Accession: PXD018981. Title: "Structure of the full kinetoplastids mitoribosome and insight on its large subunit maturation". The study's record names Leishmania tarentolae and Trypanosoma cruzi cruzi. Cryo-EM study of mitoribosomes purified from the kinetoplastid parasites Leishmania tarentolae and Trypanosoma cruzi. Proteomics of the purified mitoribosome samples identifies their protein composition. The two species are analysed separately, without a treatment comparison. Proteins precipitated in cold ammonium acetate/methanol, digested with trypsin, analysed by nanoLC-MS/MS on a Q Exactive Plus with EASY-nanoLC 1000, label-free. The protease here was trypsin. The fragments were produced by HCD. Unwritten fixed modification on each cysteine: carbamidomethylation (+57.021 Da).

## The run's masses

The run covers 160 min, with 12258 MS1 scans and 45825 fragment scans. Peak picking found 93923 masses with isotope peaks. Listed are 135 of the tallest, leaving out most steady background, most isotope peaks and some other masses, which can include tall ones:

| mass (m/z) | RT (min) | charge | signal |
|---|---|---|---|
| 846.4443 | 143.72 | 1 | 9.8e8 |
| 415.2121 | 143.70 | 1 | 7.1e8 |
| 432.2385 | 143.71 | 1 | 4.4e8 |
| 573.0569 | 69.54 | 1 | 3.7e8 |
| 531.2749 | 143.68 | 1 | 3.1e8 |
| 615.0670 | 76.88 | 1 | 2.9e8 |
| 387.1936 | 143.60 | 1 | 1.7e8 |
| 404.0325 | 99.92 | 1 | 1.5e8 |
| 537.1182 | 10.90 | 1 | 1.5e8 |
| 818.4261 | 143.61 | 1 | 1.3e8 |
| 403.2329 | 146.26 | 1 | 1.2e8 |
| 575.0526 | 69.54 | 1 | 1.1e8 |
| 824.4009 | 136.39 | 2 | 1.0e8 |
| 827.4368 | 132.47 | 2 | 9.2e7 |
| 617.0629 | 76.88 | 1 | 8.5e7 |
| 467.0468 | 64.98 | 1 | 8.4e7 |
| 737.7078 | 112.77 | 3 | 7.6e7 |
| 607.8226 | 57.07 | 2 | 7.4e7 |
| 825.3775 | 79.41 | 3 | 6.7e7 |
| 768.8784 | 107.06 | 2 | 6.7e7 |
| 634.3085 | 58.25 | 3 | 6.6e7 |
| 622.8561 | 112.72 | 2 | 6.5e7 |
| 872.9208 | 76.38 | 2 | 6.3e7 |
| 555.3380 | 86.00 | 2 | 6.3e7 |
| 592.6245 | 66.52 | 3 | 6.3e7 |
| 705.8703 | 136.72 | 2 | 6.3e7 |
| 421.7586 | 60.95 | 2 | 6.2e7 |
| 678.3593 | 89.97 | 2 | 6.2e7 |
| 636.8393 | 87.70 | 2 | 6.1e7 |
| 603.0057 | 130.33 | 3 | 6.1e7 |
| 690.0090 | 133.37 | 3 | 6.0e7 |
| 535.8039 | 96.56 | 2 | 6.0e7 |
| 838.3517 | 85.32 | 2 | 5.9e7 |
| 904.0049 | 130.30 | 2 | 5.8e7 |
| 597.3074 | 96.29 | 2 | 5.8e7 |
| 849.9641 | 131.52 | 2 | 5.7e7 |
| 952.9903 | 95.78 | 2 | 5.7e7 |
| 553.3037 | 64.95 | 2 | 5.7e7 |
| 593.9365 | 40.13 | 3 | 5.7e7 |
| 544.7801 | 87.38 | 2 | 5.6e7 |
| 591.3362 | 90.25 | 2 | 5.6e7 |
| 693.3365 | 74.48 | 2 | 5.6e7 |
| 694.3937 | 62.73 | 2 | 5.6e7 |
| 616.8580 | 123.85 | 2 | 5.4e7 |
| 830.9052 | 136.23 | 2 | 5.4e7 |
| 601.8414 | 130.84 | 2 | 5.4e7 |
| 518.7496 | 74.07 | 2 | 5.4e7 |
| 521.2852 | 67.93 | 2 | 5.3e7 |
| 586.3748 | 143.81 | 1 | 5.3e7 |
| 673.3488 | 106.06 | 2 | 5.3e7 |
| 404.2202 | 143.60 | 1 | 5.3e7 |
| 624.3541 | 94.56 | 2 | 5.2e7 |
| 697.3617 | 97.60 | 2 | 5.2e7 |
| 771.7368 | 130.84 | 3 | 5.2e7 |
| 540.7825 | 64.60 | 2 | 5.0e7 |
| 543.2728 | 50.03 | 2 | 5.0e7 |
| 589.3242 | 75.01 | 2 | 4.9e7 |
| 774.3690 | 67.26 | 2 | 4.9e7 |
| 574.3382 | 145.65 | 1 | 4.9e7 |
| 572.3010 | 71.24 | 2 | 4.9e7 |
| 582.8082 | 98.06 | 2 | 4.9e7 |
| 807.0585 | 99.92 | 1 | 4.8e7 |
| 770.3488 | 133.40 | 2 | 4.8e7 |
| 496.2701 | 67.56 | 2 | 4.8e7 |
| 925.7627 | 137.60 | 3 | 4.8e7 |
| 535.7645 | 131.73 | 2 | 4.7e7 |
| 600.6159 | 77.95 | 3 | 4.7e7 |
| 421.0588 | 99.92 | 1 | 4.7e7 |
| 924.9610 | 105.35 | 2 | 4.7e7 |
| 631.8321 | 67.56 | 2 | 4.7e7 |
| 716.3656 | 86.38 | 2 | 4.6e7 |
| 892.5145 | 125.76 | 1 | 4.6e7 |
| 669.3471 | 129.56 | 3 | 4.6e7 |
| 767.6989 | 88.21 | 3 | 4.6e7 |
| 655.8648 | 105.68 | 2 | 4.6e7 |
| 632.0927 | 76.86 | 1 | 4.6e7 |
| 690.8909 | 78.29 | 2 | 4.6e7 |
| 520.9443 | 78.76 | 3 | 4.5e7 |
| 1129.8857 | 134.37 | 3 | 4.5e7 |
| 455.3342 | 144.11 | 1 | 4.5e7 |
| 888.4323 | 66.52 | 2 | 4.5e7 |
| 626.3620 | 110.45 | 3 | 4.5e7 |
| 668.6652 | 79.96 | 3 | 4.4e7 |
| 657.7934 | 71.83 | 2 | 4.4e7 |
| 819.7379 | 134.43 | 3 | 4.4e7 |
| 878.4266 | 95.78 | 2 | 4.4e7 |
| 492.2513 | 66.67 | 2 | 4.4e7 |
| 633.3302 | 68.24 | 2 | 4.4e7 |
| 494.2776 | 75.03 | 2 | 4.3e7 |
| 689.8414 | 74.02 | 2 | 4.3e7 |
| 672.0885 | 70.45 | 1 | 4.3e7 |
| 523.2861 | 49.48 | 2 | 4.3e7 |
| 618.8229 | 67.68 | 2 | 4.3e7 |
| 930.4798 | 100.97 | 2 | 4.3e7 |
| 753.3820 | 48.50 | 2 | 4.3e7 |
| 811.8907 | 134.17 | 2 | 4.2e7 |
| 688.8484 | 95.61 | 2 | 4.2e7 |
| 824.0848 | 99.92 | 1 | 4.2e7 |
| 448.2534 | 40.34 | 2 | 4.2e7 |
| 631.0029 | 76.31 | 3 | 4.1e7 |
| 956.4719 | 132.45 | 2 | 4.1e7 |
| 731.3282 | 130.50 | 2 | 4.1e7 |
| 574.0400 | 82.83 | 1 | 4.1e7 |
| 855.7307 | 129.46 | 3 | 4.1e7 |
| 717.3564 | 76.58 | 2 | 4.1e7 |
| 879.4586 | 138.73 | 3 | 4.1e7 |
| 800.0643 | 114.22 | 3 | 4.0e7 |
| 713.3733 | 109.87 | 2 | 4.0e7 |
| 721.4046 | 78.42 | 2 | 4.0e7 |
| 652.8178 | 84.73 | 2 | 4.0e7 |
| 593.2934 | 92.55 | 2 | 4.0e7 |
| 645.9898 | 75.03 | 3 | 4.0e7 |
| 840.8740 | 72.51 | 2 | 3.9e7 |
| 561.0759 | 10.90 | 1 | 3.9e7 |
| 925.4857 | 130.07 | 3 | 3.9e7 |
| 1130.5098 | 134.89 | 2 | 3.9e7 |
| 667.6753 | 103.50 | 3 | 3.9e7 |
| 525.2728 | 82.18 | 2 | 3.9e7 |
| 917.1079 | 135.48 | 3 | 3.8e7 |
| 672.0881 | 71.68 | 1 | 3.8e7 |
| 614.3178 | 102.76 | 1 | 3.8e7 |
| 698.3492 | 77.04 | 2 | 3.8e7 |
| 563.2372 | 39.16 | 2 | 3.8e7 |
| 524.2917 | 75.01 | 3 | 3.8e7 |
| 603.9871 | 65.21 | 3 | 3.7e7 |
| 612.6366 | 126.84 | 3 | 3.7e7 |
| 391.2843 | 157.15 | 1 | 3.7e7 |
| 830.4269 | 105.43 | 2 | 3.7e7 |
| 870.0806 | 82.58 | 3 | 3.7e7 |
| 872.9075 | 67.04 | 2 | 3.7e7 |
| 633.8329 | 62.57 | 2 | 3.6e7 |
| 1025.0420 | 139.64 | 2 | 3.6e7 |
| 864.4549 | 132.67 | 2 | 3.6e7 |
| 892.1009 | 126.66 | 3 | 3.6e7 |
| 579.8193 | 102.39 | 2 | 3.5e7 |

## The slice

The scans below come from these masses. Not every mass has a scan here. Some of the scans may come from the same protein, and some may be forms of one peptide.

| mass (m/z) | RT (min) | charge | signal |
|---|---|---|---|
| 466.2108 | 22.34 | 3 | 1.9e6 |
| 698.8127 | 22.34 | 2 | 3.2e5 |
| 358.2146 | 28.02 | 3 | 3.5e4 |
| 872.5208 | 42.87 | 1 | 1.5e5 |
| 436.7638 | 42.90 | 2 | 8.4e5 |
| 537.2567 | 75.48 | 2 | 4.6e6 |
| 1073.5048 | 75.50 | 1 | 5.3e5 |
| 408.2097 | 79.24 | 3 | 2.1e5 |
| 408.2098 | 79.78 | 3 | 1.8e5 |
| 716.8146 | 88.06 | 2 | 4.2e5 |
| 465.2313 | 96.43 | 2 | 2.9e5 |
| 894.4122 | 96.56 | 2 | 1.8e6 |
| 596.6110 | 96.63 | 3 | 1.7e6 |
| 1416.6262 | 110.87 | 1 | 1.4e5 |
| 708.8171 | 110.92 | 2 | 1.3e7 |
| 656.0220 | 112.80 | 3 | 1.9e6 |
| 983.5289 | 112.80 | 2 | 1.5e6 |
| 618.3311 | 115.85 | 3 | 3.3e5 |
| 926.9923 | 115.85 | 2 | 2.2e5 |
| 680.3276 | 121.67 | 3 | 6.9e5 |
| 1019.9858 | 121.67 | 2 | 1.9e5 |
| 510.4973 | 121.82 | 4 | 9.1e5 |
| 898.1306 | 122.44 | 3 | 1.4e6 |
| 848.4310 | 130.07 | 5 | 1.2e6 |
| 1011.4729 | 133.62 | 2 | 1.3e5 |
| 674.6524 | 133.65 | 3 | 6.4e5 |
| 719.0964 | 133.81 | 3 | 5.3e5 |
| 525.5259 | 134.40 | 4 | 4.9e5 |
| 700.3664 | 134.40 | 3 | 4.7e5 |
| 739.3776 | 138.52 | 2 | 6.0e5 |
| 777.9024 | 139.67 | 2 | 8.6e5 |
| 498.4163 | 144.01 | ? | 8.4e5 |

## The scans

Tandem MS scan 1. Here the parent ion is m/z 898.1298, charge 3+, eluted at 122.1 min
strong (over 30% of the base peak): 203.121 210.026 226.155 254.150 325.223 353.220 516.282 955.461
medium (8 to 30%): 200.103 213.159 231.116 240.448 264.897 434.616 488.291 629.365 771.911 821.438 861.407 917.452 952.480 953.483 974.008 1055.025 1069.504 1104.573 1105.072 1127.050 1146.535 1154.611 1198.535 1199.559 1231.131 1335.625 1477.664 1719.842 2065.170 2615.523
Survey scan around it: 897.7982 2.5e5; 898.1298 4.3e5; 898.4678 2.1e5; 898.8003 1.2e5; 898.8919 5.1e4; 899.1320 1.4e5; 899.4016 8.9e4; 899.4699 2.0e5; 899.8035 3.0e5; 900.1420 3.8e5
Explained peaks: none made
Peptide: none found

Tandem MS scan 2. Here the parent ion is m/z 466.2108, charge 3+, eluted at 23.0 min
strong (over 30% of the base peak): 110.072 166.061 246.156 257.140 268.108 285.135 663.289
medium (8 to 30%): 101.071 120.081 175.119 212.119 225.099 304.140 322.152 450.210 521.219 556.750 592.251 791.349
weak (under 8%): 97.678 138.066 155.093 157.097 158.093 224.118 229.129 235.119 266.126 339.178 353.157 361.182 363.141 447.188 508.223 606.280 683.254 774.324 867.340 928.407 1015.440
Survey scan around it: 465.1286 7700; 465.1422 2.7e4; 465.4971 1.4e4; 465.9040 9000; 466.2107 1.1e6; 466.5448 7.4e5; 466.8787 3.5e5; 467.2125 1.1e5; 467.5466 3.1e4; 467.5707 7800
Explained peaks: [(175.119, "y1 +R"), (246.156, "y2 +A"), (361.182, "y3 +D"), (521.219, "y4 +C"), (592.251, "y5 +A"), (663.289, "y6 +A"), (791.349, "y7 +Q"), (928.407, "y8 +H"), (1015.440, "y9 +S"), (508.223, "y9(2+)"), (556.750, "y10(2+) +P"), (285.135, "b2 +FH"), (606.280, "b5 +PSH"), (158.093, "y1-17"), (229.129, "y2-17"), (774.324, "y7-17"), (257.140, "a2"), (225.099, "internal SH"), (235.119, "internal HP"), (266.126, "internal HQ"), (304.140, "internal HPS-18"), (322.152, "internal HPS"), (353.157, "internal SHQ"), (450.210, "internal PSHQ"), (101.071, "immonium Q"), (110.072, "immonium H"), (120.081, "immonium F")]
Peptide: FHPSHQAACDAR
Reliability: 0.99
Source protein: Unspecified product (LtaPh_3669500, A0A640KX31)

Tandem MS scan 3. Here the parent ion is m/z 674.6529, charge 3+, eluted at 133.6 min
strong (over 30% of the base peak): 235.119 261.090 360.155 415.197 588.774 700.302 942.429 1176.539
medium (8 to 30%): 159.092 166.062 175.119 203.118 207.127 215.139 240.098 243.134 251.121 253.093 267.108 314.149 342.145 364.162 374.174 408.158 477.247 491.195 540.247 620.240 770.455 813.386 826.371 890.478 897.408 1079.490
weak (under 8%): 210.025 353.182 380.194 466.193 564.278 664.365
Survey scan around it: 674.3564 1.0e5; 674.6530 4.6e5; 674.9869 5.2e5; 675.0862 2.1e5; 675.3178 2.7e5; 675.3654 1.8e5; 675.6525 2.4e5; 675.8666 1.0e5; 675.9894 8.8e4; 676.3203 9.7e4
Explained peaks: [(175.119, "y1 +R"), (466.193, "y3 +CM"), (700.302, "y5 +PH"), (813.386, "y6 +I"), (942.429, "y7 +E"), (1079.490, "y8 +H"), (540.247, "y8(2+)"), (1176.539, "y9 +P"), (588.774, "y9(2+)"), (360.155, "b3 +[-17.0265]-QTF"), (491.195, "b4 +M"), (620.240, "b5 +E"), (342.145, "b3-18"), (215.139, "internal EL-28"), (235.119, "internal PH"), (243.134, "internal EL"), (261.090, "internal ME"), (267.108, "internal HE"), (364.162, "internal PHE"), (374.174, "internal MEL"), (380.194, "internal HEI"), (408.158, "internal FME"), (477.247, "internal LPHE")]
Peptide: [-17.0265]-QTFMELLPHEIPHCMR
Reliability: 0.99
Source protein: G domain-containing protein (LtaPh_2504800, A0A640KJA2)

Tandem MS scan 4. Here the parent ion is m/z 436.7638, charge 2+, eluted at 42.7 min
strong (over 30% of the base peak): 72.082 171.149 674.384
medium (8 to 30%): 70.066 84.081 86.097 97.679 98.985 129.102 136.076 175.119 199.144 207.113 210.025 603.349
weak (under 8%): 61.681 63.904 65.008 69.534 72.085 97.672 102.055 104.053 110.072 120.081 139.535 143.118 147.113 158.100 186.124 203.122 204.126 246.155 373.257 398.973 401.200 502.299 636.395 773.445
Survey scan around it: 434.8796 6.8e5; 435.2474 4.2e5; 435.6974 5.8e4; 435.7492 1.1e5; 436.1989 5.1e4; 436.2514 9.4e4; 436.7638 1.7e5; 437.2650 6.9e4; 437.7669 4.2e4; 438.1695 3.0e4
Explained peaks: [(175.119, "y1 +R"), (373.257, "y3 +VV"), (502.299, "y4 +E"), (603.349, "y5 +T"), (674.384, "y6 +A"), (773.445, "y7 +V"), (199.144, "b2 +VV"), (171.149, "a2"), (401.200, "internal VATE"), (72.082, "immonium V"), (102.055, "immonium E")]
Peptide: VVATEVVR
Reliability: 0.99
Source protein: G domain-containing protein (LtaPh_2504800, A0A640KJA2)

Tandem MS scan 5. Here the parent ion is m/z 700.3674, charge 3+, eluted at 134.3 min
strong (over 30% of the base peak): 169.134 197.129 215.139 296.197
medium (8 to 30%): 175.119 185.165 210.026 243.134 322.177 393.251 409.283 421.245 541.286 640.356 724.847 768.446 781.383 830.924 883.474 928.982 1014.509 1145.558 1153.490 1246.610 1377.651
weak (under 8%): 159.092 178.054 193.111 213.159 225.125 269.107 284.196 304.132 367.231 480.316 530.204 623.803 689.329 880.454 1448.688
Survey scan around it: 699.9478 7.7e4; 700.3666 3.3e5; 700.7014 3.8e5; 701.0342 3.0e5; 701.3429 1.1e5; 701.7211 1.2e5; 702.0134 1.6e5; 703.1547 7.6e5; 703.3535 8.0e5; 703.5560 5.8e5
Explained peaks: [(175.119, "y1 +R"), (541.286, "y4 +QTH"), (640.356, "y5 +V"), (768.446, "y6 +K"), (883.474, "y7 +D"), (1014.509, "y8 +M"), (1145.558, "y9 +M"), (1246.610, "y10 +T"), (623.803, "y10(2+)"), (1377.651, "y11 +M"), (689.329, "y11(2+)"), (1448.688, "y12 +A"), (724.847, "y12(2+)"), (781.383, "y13(2+) +I"), (830.924, "y14(2+) +V"), (880.454, "y15(2+) +V"), (928.982, "y16(2+) +P"), (243.134, "b2 +EL"), (225.125, "b2-18"), (322.177, "b3-18"), (421.245, "b4-18"), (215.139, "a2"), (169.134, "internal PV-28"), (185.165, "internal VI-28"), (197.129, "internal PV"), (213.159, "internal VI"), (284.196, "internal VIA"), (296.197, "internal PVV"), (304.132, "internal AMT"), (409.283, "internal LPVV"), (480.316, "internal PVVIA")]
Peptide: ELPVVIAMTMMDKVQTHR
Reliability: 0.99
Source protein: G domain-containing protein (LtaPh_2504800, A0A640KJA2)

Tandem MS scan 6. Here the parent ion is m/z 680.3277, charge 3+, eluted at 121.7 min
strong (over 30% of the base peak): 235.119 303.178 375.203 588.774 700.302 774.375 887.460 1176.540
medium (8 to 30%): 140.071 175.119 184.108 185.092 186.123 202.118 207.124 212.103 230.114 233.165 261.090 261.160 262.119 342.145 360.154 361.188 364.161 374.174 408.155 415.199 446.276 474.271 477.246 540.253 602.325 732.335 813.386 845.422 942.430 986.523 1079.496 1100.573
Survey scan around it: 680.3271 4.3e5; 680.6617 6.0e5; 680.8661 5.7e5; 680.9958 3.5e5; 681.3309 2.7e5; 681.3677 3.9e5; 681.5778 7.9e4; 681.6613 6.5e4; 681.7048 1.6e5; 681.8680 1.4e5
Relative to scan 3, the neutral mass is about 17.02 Da heavier. Shared peaks include that scan's y1, y5, y6, y7, y8, y8(2+), y9 and y9(2+).
Explained peaks: [(175.119, "y1 +R"), (700.302, "y5"), (813.386, "y6 +I"), (942.430, "y7 +E"), (1079.496, "y8 +H"), (540.253, "y8(2+)"), (1176.540, "y9 +P"), (588.774, "y9(2+)"), (230.114, "b2 +QT"), (342.145, "y5-17(2+)"), (212.103, "b2-18"), (360.154, "b3-17"), (732.335, "b6-18"), (845.422, "b7-18"), (202.118, "a2"), (207.124, "internal PH-28"), (235.119, "internal PH"), (261.090, "internal ME"), (364.161, "internal PHE"), (374.174, "internal MEL"), (477.246, "internal LPHE")]
Peptide: QTFMELLPHEIPHCMR
Reliability: 0.90
Source protein: G domain-containing protein (LtaPh_2504800, A0A640KJA2)
Likely also present: IFNVLGDAIDQR, charge 2, m/z 680.86; its peaks: b2 261.160, y2 303.178, b3 375.203, b4 474.271, y5 602.325, y7 774.375, y8 887.460, y9 986.523, y10 1100.573

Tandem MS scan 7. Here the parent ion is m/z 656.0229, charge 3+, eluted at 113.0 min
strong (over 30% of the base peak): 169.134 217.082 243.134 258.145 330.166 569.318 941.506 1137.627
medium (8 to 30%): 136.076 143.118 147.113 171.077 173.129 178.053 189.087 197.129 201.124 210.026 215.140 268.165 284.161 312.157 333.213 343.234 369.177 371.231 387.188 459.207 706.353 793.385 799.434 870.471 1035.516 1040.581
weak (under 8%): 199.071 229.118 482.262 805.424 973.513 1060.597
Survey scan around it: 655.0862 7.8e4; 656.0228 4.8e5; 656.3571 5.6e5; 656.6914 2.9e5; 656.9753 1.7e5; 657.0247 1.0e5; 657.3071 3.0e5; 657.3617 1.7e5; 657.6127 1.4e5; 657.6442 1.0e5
Explained peaks: [(147.113, "y1 +K"), (333.213, "y3 +SV"), (799.434, "y7"), (870.471, "y8 +A"), (941.506, "y9 +A"), (1040.581, "y10 +V"), (1137.627, "y11 +P"), (569.318, "y11(2+)"), (217.082, "b2 +TD"), (330.166, "b3 +L"), (459.207, "b4 +E"), (199.071, "b2-18"), (312.157, "b3-18"), (189.087, "a2"), (169.134, "internal PV-28"), (173.129, "internal SL-28"), (197.129, "internal PV"), (201.124, "internal SL"), (215.140, "internal LE-28"), (229.118, "internal DL"), (243.134, "internal LE"), (258.145, "internal SLG"), (268.165, "internal GLP"), (371.231, "internal SLGL"), (387.188, "internal ESLG")]
Peptide: TDLESLGLPVAATHEVSVK
Reliability: 0.99
Source protein: G domain-containing protein (LtaPh_2504800, A0A640KJA2)

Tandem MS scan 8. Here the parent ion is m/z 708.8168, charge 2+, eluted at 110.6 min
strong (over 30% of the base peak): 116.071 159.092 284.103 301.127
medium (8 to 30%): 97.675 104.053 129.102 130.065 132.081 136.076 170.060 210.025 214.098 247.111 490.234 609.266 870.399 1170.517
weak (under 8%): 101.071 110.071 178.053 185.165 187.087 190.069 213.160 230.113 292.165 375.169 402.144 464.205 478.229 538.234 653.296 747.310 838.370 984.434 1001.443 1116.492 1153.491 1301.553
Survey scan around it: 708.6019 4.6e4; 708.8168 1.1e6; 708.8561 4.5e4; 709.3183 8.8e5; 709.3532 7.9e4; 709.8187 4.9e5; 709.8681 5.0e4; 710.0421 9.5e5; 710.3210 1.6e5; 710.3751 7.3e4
Explained peaks: [(116.071, "y1 +P"), (247.111, "y2 +M"), (490.234, "y4 +KD"), (653.296, "y5 +Y"), (1116.492, "y9"), (301.127, "b2 +WN"), (1170.517, "b9"), (1301.553, "b10 +M"), (284.103, "b2-17"), (747.310, "b6-17"), (1153.491, "b9-17"), (230.113, "internal TQ"), (292.165, "internal YK"), (375.169, "internal KDM"), (478.229, "internal AYKD"), (538.234, "internal YKDM"), (101.071, "immonium Q"), (104.053, "immonium M"), (136.076, "immonium Y"), (159.092, "immonium W")]
Peptide: WNYTQAYKDMP
Reliability: 0.99
Source protein: Unspecified product (LtaPh_3669500, A0A640KX31)

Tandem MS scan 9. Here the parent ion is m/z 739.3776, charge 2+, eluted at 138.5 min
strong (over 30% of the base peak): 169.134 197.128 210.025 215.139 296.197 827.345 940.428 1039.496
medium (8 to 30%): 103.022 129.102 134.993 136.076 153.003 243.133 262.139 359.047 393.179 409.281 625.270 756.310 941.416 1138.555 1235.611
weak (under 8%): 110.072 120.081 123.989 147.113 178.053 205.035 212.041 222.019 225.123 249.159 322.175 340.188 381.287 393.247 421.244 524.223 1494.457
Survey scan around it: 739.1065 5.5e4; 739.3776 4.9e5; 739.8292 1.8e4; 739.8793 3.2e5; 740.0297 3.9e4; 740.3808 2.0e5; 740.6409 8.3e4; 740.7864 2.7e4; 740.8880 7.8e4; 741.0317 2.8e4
Compared with scan 5, the neutral mass is about 621.34 Da lighter. Recurring here: that scan's b2. Shifted by that mass: that scan's y7 to 262.139 (y2 here), y8 to 393.179 (y3 here), y9 to 524.223 (y4 here), y10 to 625.270 (y5 here), y11 to 756.310 (y6 here).
Explained peaks: [(147.113, "y1 +K"), (262.139, "y2 +D"), (393.179, "y3 +M"), (524.223, "y4 +M"), (625.270, "y5 +T"), (756.310, "y6 +M"), (827.345, "y7 +A"), (940.428, "y8 +I"), (1039.496, "y9 +V"), (1138.555, "y10 +V"), (1235.611, "y11 +P"), (243.133, "b2 +EL"), (340.188, "b3 +P"), (129.102, "y1-18"), (225.123, "b2-18"), (322.175, "b3-18"), (421.244, "b4-18"), (215.139, "a2"), (296.197, "internal PVV"), (409.281, "internal LPVV")]
Peptide: ELPVVIAMTMMDK
Reliability: 0.99
Source protein: G domain-containing protein (LtaPh_2504800, A0A640KJA2)

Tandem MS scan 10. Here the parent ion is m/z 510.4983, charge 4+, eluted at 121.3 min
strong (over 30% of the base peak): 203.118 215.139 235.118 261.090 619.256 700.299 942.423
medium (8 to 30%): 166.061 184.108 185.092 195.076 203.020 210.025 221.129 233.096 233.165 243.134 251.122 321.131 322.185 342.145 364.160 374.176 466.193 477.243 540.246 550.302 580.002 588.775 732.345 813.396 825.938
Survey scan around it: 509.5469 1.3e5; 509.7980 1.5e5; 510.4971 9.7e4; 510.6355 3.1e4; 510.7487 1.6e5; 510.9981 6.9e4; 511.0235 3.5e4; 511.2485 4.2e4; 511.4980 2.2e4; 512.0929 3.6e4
The same neutral mass as scan 6, in a different charge state and at about the same time. Shared peaks include that scan's y5, y6, y7, y8(2+) and y9(2+).
Explained peaks: [(466.193, "y3 +CMR"), (700.299, "y5 +PH"), (813.396, "y6 +I"), (942.423, "y7 +E"), (540.246, "y8(2+) +H"), (588.775, "y9(2+) +P"), (342.145, "y5-17(2+)"), (619.256, "b5-18"), (732.345, "b6-18"), (364.160, "internal PHE"), (374.176, "internal MEL"), (477.243, "internal LPHE")]
Peptide: QTFMELLPHEIPHCMR
Reliability: 0.90
Source protein: G domain-containing protein (LtaPh_2504800, A0A640KJA2)

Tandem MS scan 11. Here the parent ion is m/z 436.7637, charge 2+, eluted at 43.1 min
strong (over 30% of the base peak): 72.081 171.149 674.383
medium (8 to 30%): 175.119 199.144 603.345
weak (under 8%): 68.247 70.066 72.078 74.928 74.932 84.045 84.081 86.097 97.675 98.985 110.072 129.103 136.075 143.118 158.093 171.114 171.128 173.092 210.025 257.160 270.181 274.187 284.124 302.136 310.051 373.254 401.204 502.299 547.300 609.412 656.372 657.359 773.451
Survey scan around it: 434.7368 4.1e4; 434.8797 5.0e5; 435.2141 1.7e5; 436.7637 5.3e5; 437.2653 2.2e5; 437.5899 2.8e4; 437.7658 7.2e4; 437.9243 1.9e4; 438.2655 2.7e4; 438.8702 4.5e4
The same precursor as scan 4 and at about the same time. Recurring here: scan 4's b2, y1, y3, y4, y5, y6 and y7.
Explained peaks: [(175.119, "y1 +R"), (274.187, "y2 +V"), (373.254, "y3 +V"), (502.299, "y4 +E"), (603.345, "y5 +T"), (674.383, "y6 +A"), (773.451, "y7 +V"), (199.144, "b2 +VV"), (270.181, "b3 +A"), (158.093, "y1-17"), (257.160, "y2-17"), (656.372, "y6-18"), (657.359, "y6-17"), (171.149, "a2"), (143.118, "internal VA-28"), (171.114, "internal VA"), (173.092, "internal AT"), (284.124, "internal ATE-18"), (302.136, "internal ATE"), (401.204, "internal VATE"), (72.081, "immonium V"), (84.045, "immonium E-18")]
Peptide: VVATEVVR
Reliability: 0.99
Source protein: G domain-containing protein (LtaPh_2504800, A0A640KJA2)

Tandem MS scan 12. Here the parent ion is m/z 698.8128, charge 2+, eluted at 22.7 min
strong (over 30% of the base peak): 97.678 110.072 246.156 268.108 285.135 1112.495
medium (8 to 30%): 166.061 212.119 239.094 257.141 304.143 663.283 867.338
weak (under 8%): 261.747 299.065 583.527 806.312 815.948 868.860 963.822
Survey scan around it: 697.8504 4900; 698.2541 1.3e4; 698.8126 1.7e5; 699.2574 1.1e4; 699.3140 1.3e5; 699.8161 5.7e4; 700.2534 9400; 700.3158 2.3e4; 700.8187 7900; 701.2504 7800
The same neutral mass as scan 2, in a different charge state and at about the same time. The peaks in common include that scan's b2, y2 and y6.
Explained peaks: [(246.156, "y2 +AR"), (663.283, "y6"), (1112.495, "y10"), (285.135, "b2 +FH"), (257.141, "a2"), (110.072, "immonium H")]
Peptide: FHPSHQAACDAR
Reliability: 0.90
Source protein: Unspecified product (LtaPh_3669500, A0A640KX31)

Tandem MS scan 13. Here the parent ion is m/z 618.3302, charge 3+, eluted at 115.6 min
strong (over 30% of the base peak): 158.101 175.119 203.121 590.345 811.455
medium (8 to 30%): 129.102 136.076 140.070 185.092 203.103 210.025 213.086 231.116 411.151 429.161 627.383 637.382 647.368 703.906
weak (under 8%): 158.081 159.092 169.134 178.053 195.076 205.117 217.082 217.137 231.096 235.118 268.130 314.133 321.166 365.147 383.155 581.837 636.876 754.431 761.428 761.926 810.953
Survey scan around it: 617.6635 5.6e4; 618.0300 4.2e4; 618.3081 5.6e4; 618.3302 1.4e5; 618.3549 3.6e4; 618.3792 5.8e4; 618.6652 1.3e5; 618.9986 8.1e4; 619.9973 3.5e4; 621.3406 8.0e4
Explained peaks: [(175.119, "y1 +R"), (590.345, "y10(2+)"), (647.368, "y11(2+) +N"), (703.906, "y12(2+) +L"), (761.428, "y13(2+) +D"), (231.096, "b2 +ET"), (581.837, "y10-17(2+)"), (213.086, "b2-18"), (314.133, "b3-18"), (429.161, "b4-18"), (203.103, "a2"), (761.926, "y13(2+) M+1")]
Peptide: ETTDLNPPERVAELLR
Reliability: 0.90
Source protein: G domain-containing protein (LtaPh_2504800, A0A640KJA2)

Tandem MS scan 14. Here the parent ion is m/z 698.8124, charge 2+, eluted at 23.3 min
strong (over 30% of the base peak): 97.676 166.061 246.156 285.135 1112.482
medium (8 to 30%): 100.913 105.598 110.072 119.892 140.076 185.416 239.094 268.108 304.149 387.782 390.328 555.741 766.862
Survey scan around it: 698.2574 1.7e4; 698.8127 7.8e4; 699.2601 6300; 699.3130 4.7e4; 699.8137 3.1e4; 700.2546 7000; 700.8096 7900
Same precursor as scan 12. The peaks in common include scan 12's b2, y2 and y10.
Explained peaks: [(246.156, "y2 +AR"), (1112.482, "y10"), (285.135, "b2 +FH"), (110.072, "immonium H")]
Peptide: FHPSHQAACDAR
Reliability: 0.60
Next best: none of these, 0.40
Source protein: Unspecified product (LtaPh_3669500, A0A640KX31), if the peptide is right

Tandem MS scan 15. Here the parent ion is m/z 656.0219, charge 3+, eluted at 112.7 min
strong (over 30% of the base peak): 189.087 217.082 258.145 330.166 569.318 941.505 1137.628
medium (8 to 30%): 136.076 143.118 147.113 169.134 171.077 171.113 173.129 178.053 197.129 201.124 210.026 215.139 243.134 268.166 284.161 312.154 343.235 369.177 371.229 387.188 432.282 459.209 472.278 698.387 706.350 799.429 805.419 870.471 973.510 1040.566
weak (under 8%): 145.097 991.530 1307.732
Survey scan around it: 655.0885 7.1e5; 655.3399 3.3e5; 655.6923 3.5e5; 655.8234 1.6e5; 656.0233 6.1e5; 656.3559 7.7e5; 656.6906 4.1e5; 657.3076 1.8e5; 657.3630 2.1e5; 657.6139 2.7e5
The same precursor as scan 7 and at about the same time. The peaks in common include scan 7's b4, y1, y7, y8, y9, y10, y11 and y11(2+).
Explained peaks: [(147.113, "y1 +K"), (432.282, "y4 +VSV"), (698.387, "y6 +HE"), (799.429, "y7 +T"), (870.471, "y8 +A"), (941.505, "y9 +A"), (1040.566, "y10 +V"), (1137.628, "y11 +P"), (569.318, "y11(2+)"), (1307.732, "y13 +GL"), (217.082, "b2 +TD"), (330.166, "b3 +L"), (459.209, "b4 +E"), (312.154, "b3-18"), (189.087, "a2"), (143.118, "internal LG-28"), (169.134, "internal PV-28"), (171.113, "internal LG"), (173.129, "internal SL-28"), (197.129, "internal PV"), (201.124, "internal SL"), (215.139, "internal LE-28"), (243.134, "internal LE"), (258.145, "internal SLG"), (268.166, "internal GLP"), (371.229, "internal SLGL"), (387.188, "internal ESLG")]
Peptide: TDLESLGLPVAATHEVSVK
Reliability: 0.99
Source protein: G domain-containing protein (LtaPh_2504800, A0A640KJA2)

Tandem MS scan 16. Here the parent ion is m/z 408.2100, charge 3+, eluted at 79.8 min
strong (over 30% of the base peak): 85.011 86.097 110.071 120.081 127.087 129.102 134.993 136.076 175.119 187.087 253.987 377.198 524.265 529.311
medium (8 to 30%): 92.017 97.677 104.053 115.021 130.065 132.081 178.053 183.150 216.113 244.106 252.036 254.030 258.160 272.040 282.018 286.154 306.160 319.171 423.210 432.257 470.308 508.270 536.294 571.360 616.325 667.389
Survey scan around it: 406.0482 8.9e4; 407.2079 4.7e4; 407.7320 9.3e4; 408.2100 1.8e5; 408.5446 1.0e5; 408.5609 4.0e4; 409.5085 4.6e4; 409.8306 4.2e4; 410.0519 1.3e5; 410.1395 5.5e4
Explained peaks: [(175.119, "y1 +R"), (306.160, "y2 +M"), (377.198, "y3 +A"), (524.265, "y4 +F"), (423.210, "b3 +HRE"), (536.294, "b4 +L"), (86.097, "immonium L/I"), (104.053, "immonium M"), (110.071, "immonium H"), (120.081, "immonium F"), (136.076, "immonium Y")]
Peptide: HRELYFAMR
Reliability: 0.99
Source protein: G domain-containing protein (LtaPh_2504800, A0A640KJA2)

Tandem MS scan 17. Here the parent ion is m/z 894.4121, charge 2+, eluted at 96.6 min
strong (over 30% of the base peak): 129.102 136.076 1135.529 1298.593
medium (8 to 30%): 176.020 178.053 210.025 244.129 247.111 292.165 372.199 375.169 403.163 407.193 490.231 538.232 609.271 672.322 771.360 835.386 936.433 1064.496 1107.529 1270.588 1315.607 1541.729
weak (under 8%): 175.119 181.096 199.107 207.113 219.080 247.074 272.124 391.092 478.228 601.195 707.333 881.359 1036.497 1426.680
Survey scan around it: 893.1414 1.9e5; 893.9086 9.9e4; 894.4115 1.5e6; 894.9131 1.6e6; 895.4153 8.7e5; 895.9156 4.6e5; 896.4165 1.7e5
Relative to scan 8, the neutral mass is about 371.19 Da heavier. Recurring here: scan 8's y2 and y4. Shifted by that mass: that scan's b2 to 672.322 (b5 here).
Explained peaks: [(247.111, "y2 +MP"), (490.231, "y4 +KD"), (372.199, "b3 +TNR"), (672.322, "b5 +WN"), (835.386, "b6 +Y"), (936.433, "b7 +T"), (1064.496, "b8 +Q"), (1135.529, "b9 +A"), (1298.593, "b10 +Y"), (1426.680, "b11 +K"), (771.360, "b12(2+) +D"), (1036.497, "a8"), (1107.529, "a9"), (219.080, "internal DM-28"), (244.129, "internal KD"), (247.074, "internal DM"), (292.165, "internal YK"), (375.169, "internal KDM"), (407.193, "internal YKD"), (478.228, "internal AYKD"), (538.232, "internal YKDM"), (136.076, "immonium Y")]
Peptide: TNRWNYTQAYKDMP
Reliability: 0.99
Source protein: Unspecified product (LtaPh_3669500, A0A640KX31)

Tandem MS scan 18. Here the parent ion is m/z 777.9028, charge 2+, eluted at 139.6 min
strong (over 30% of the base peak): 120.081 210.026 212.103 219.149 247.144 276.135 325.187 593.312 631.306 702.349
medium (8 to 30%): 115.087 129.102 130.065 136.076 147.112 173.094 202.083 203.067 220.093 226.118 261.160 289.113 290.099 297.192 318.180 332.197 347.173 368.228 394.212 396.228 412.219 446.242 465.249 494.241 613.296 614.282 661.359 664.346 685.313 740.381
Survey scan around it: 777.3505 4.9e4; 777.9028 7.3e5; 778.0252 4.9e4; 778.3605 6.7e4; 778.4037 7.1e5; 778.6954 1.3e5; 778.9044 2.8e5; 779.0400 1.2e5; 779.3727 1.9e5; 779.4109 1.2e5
Explained peaks: [(220.093, "y2 +NS"), (631.306, "y7"), (702.349, "y8 +A"), (247.144, "b2 +FV"), (394.212, "b3 +F"), (593.312, "b5 +QA"), (740.381, "b6 +F"), (202.083, "y2-18"), (203.067, "y2-17"), (289.113, "y3-18"), (290.099, "y3-17"), (613.296, "y7-18"), (614.282, "y7-17"), (685.313, "y8-17"), (219.149, "a2"), (212.103, "internal PGG"), (226.118, "internal APG"), (261.160, "internal FI"), (276.135, "internal FQ"), (325.187, "internal PGGL"), (332.197, "internal AFI"), (347.173, "internal FQA"), (412.219, "internal PGGLS"), (446.242, "internal VFQA"), (494.241, "internal FQAF"), (120.081, "immonium F")]
Peptide: FVFQAFIAPGGLSNS
Reliability: 0.99
Source protein: G domain-containing protein (LtaPh_2504800, A0A640KJA2)

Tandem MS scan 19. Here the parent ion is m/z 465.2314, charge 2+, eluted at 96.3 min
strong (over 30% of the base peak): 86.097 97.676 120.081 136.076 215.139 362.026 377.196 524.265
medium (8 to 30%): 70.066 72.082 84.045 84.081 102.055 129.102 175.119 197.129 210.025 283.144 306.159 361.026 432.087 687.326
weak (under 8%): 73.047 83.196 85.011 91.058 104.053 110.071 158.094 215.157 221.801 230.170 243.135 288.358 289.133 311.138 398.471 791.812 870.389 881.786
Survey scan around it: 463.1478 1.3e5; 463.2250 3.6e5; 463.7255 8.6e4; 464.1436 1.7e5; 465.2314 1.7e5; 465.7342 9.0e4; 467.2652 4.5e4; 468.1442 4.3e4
Relative to scan 16, this peptide measures about 293.16 Da lighter. The peaks in common include that scan's y1, y2, y3 and y4. Shifted by that mass: scan 16's b4 to 243.135 (b2 here).
Explained peaks: [(175.119, "y1 +R"), (306.159, "y2 +M"), (377.196, "y3 +A"), (524.265, "y4 +F"), (687.326, "y5 +Y"), (243.135, "b2 +EL"), (158.094, "y1-17"), (289.133, "y2-17"), (102.055, "a1"), (215.139, "a2"), (283.144, "internal YF-28"), (311.138, "internal YF"), (84.045, "immonium E-18"), (86.097, "immonium L/I"), (104.053, "immonium M"), (120.081, "immonium F"), (136.076, "immonium Y")]
Peptide: ELYFAMR
Reliability: 0.99
Source protein: G domain-containing protein (LtaPh_2504800, A0A640KJA2)

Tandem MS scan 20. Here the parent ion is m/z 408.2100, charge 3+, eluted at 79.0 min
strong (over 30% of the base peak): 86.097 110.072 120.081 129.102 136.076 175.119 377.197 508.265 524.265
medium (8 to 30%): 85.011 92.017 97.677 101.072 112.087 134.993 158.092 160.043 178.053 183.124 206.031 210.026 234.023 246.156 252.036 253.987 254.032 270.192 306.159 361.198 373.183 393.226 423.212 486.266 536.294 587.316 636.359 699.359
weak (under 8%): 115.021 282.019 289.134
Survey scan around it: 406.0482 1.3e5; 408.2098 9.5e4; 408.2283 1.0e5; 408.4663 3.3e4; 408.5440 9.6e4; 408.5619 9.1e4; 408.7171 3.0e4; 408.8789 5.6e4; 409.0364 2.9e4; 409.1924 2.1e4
The same precursor as scan 16. The peaks in common include that scan's b3, b4, y1, y2, y3 and y4.
Explained peaks: [(175.119, "y1 +R"), (306.159, "y2 +M"), (377.197, "y3 +A"), (524.265, "y4 +F"), (423.212, "b3 +HRE"), (536.294, "b4 +L"), (699.359, "b5 +Y"), (158.092, "y1-17"), (289.134, "y2-17"), (86.097, "immonium L/I"), (110.072, "immonium H"), (112.087, "immonium R-17"), (120.081, "immonium F"), (136.076, "immonium Y")]
Peptide: HRELYFAMR
Reliability: 0.99
Source protein: G domain-containing protein (LtaPh_2504800, A0A640KJA2)

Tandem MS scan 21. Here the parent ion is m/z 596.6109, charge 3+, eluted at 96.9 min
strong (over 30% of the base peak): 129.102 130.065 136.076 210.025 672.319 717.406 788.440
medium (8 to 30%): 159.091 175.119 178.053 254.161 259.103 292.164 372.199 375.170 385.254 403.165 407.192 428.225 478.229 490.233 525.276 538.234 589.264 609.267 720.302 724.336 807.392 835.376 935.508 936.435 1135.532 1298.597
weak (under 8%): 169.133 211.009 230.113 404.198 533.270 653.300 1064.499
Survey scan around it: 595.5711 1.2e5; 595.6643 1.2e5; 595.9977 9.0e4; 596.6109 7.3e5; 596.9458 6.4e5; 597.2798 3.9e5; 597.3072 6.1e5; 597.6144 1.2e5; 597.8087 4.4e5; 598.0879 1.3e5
Same neutral mass as scan 17, at another charge and at about the same time. The peaks in common include scan 17's b3, b5, b6, b7, b8, b9, b10 and y4.
Explained peaks: [(490.233, "y4"), (653.300, "y5 +Y"), (724.336, "y6 +A"), (372.199, "b3 +TNR"), (672.319, "b5 +WN"), (835.376, "b6 +Y"), (936.435, "b7 +T"), (1064.499, "b8 +Q"), (1135.532, "b9 +A"), (1298.597, "b10 +Y"), (807.392, "a6"), (375.170, "internal KDM"), (407.192, "internal YKD"), (478.229, "internal AYKD"), (538.234, "internal YKDM"), (136.076, "immonium Y"), (159.091, "immonium W")]
Peptide: TNRWNYTQAYKDMP
Reliability: 0.99
Source protein: Unspecified product (LtaPh_3669500, A0A640KX31)
Likely also present: SGNFAGFQPLR, charge 2, m/z 597.31; its peaks: y1 175.119, b3 259.103, y3 385.254, y6 717.406, y7 788.440, y8 935.508

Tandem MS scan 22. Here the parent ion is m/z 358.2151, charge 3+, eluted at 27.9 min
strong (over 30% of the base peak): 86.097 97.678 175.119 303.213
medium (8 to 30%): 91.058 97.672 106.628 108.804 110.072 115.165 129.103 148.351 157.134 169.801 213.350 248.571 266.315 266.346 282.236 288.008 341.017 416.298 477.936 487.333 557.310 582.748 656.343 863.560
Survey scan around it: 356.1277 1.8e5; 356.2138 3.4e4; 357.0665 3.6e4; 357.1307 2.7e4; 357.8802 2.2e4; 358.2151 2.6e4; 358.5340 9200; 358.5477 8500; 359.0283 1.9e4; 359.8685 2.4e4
Explained peaks: none made
Peptide: no confident match

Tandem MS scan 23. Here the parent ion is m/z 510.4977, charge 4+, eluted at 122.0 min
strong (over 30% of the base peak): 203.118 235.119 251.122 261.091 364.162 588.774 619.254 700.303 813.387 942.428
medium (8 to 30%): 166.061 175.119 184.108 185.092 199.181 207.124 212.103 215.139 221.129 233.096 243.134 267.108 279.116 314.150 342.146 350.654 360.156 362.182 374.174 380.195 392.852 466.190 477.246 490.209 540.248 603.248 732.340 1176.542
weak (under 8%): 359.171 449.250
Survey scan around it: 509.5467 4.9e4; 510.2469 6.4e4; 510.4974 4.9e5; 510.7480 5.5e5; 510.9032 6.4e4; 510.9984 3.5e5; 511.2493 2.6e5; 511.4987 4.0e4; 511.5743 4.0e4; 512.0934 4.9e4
The same neutral mass as scan 6, in a different charge state and at about the same time. The peaks in common include that scan's y1, y5, y6, y7, y8(2+), y9 and y9(2+).
Explained peaks: [(175.119, "y1 +R"), (466.190, "y3 +CM"), (603.248, "y4 +H"), (700.303, "y5 +P"), (350.654, "y5(2+)"), (813.387, "y6 +I"), (942.428, "y7 +E"), (540.248, "y8(2+) +H"), (1176.542, "y9 +P"), (588.774, "y9(2+)"), (392.852, "y9(3+)"), (342.146, "y5-17(2+)"), (212.103, "b2-18"), (359.171, "b3-18"), (360.156, "b3-17"), (490.209, "b4-18"), (619.254, "b5-18"), (732.340, "b6-18"), (207.124, "internal PH-28"), (215.139, "internal EL-28"), (233.096, "internal ME-28"), (235.119, "internal PH"), (243.134, "internal EL"), (251.122, "internal FM-28"), (261.091, "internal ME"), (267.108, "internal HE"), (279.116, "internal FM"), (362.182, "internal HEI-18"), (364.162, "internal PHE"), (374.174, "internal MEL"), (380.195, "internal HEI"), (477.246, "internal LPHE")]
Peptide: QTFMELLPHEIPHCMR
Reliability: 0.99
Source protein: G domain-containing protein (LtaPh_2504800, A0A640KJA2)

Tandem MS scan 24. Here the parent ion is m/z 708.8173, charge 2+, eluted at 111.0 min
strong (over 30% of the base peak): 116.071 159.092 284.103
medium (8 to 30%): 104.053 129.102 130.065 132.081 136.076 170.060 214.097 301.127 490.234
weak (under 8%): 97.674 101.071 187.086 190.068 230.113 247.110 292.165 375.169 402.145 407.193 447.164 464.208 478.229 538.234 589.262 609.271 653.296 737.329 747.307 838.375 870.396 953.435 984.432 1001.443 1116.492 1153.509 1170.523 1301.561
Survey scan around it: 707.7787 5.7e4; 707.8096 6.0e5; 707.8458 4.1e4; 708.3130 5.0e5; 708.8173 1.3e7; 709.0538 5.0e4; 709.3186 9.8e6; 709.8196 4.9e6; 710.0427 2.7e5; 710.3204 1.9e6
The same precursor as scan 8 and at about the same time. The peaks in common include that scan's b2, b9, b10, y1, y2, y4, y5 and y9.
Explained peaks: [(116.071, "y1 +P"), (247.110, "y2 +M"), (490.234, "y4 +KD"), (653.296, "y5 +Y"), (953.435, "y8 +TQA"), (1116.492, "y9 +Y"), (301.127, "b2 +WN"), (1170.523, "b9"), (1301.561, "b10 +M"), (284.103, "b2-17"), (447.164, "b3-17"), (747.307, "b6-17"), (1153.509, "b9-17"), (230.113, "internal TQ"), (292.165, "internal YK"), (375.169, "internal KDM"), (407.193, "internal YKD"), (478.229, "internal AYKD"), (538.234, "internal YKDM"), (101.071, "immonium Q"), (104.053, "immonium M"), (136.076, "immonium Y"), (159.092, "immonium W")]
Peptide: WNYTQAYKDMP
Reliability: 0.99
Source protein: Unspecified product (LtaPh_3669500, A0A640KX31)

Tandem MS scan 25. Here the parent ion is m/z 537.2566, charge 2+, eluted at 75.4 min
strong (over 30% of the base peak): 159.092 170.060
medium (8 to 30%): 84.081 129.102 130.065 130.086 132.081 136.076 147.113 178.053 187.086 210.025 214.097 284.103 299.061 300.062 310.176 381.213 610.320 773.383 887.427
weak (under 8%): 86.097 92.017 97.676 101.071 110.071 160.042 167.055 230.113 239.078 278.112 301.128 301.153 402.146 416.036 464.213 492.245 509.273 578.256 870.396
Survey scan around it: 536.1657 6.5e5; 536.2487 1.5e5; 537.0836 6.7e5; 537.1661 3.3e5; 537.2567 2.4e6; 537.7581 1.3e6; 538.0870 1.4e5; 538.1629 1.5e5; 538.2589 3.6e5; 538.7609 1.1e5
Compared with scan 8, the neutral mass is about 343.12 Da lighter. Recurring here: that scan's b2. Shifted by that mass: that scan's y4 to 147.113 (y1 here), y5 to 310.176 (y2 here), y9 to 773.383 (y6 here).
Explained peaks: [(147.113, "y1 +K"), (310.176, "y2 +Y"), (381.213, "y3 +A"), (509.273, "y4 +Q"), (610.320, "y5 +T"), (773.383, "y6 +Y"), (887.427, "y7 +N"), (301.128, "b2 +WN"), (129.102, "y1-18"), (130.086, "y1-17"), (492.245, "y4-17"), (870.396, "y7-17"), (284.103, "b2-17"), (230.113, "internal TQ"), (278.112, "internal NY"), (301.153, "internal TQA"), (464.213, "internal YTQA"), (84.081, "immonium K-17"), (101.071, "immonium Q"), (136.076, "immonium Y"), (159.092, "immonium W")]
Peptide: WNYTQAYK
Reliability: 0.99
Source protein: Unspecified product (LtaPh_3669500, A0A640KX31)

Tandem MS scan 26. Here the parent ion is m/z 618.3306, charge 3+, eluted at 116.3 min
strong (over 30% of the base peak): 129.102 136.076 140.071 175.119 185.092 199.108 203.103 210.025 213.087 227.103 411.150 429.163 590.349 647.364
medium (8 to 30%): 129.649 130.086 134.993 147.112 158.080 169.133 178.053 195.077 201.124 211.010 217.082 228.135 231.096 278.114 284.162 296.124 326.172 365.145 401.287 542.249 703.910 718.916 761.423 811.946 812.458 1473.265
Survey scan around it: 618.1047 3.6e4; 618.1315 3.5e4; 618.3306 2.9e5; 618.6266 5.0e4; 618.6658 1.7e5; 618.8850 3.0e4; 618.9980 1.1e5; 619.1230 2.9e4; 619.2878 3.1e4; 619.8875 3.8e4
The same precursor as scan 13. Recurring here: scan 13's b2, y1, y10(2+), y11(2+), y12(2+) and y13(2+).
Explained peaks: [(175.119, "y1 +R"), (401.287, "y3 +LL"), (590.349, "y10(2+)"), (647.364, "y11(2+) +N"), (703.910, "y12(2+) +L"), (761.423, "y13(2+) +D"), (811.946, "y14(2+) +T"), (231.096, "b2 +ET"), (213.087, "b2-18"), (429.163, "b4-18"), (542.249, "b5-18"), (203.103, "a2")]
Peptide: ETTDLNPPERVAELLR
Reliability: 0.90
Source protein: G domain-containing protein (LtaPh_2504800, A0A640KJA2)

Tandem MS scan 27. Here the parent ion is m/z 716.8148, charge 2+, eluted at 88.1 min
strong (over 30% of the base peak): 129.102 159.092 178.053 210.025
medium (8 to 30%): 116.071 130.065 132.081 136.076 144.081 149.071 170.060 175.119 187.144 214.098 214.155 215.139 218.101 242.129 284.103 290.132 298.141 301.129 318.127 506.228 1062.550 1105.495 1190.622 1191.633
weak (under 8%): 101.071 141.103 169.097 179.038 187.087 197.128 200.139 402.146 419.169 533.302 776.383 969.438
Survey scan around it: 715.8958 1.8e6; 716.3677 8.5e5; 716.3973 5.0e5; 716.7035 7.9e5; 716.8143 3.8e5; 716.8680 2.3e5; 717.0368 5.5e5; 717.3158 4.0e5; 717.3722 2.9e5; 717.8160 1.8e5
Against scan 24, this peptide measures about 15.99 Da heavier. Shared peaks include scan 24's b2 and y1. Moved by the same mass: that scan's y4 to 506.228, y8 to 969.438.
Explained peaks: [(116.071, "y1 +P"), (506.228, "y4 +KDM[+15.9949]"), (969.438, "y8"), (301.129, "b2 +WN"), (284.103, "b2-17"), (101.071, "immonium Q"), (136.076, "immonium Y"), (159.092, "immonium W")]
Peptide: WNYTQAYKDM[+15.9949]P
Reliability: 0.90
Source protein: Unspecified product (LtaPh_3669500, A0A640KX31)

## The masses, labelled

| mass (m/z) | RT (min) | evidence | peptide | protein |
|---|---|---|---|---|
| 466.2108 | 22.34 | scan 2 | FHPSHQAACDAR | Unspecified product (A0A640KX31) |
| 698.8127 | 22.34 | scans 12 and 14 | FHPSHQAACDAR | Unspecified product (A0A640KX31) |
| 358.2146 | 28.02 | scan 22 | no label | - |
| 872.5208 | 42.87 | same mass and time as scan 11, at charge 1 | VVATEVVR | G domain-containing protein (A0A640KJA2) |
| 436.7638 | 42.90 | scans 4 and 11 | VVATEVVR | G domain-containing protein (A0A640KJA2) |
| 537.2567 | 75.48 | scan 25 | WNYTQAYK | Unspecified product (A0A640KX31) |
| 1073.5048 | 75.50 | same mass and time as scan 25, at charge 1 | WNYTQAYK | Unspecified product (A0A640KX31) |
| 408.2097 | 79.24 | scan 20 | HRELYFAMR | G domain-containing protein (A0A640KJA2) |
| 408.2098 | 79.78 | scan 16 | HRELYFAMR | G domain-containing protein (A0A640KJA2) |
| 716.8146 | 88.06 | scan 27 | WNYTQAYKDM[+15.9949]P | Unspecified product (A0A640KX31) |
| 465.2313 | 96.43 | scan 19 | ELYFAMR | G domain-containing protein (A0A640KJA2) |
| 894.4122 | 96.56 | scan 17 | TNRWNYTQAYKDMP | Unspecified product (A0A640KX31) |
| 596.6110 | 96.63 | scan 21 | TNRWNYTQAYKDMP | Unspecified product (A0A640KX31) |
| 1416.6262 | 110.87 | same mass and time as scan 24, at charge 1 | WNYTQAYKDMP | Unspecified product (A0A640KX31) |
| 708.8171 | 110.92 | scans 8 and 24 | WNYTQAYKDMP | Unspecified product (A0A640KX31) |
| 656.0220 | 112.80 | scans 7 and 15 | TDLESLGLPVAATHEVSVK | G domain-containing protein (A0A640KJA2) |
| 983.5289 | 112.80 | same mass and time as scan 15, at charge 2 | TDLESLGLPVAATHEVSVK | G domain-containing protein (A0A640KJA2) |
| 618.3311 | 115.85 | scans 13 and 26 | ETTDLNPPERVAELLR | G domain-containing protein (A0A640KJA2) |
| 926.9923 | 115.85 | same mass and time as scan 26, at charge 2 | ETTDLNPPERVAELLR | G domain-containing protein (A0A640KJA2) |
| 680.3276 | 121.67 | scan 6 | QTFMELLPHEIPHCMR | G domain-containing protein (A0A640KJA2) |
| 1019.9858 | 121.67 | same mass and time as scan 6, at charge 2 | QTFMELLPHEIPHCMR | G domain-containing protein (A0A640KJA2) |
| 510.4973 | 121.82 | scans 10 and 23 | QTFMELLPHEIPHCMR | G domain-containing protein (A0A640KJA2) |
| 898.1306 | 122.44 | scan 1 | no label | - |
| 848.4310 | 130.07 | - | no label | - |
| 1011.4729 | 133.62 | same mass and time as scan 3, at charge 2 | [-17.0265]-QTFMELLPHEIPHCMR | G domain-containing protein (A0A640KJA2) |
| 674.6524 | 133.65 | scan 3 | [-17.0265]-QTFMELLPHEIPHCMR | G domain-containing protein (A0A640KJA2) |
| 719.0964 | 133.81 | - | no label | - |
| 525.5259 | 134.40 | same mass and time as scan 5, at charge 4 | ELPVVIAMTMMDKVQTHR | G domain-containing protein (A0A640KJA2) |
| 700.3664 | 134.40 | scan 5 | ELPVVIAMTMMDKVQTHR | G domain-containing protein (A0A640KJA2) |
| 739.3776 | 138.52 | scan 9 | ELPVVIAMTMMDK | G domain-containing protein (A0A640KJA2) |
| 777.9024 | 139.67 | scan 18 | FVFQAFIAPGGLSNS | G domain-containing protein (A0A640KJA2) |
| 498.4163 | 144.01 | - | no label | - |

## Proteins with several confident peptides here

- Scans 2, 8, 12, 17, 21, 24, 25 and 27: 4 peptides of Unspecified product (LtaPh_3669500, A0A640KX31). These scans cover residues 107-118 and 129-142 of its 142 residues. Scan 14 may belong here too.
- Scans 3, 4, 5, 6, 7, 9, 10, 11, 13, 15, 16, 18, 19, 20, 23 and 26: 9 peptides of G domain-containing protein (LtaPh_2504800, A0A640KJA2). These scans cover residues 194-201, 207-252, 279-310 and 367-381 of its 381 residues.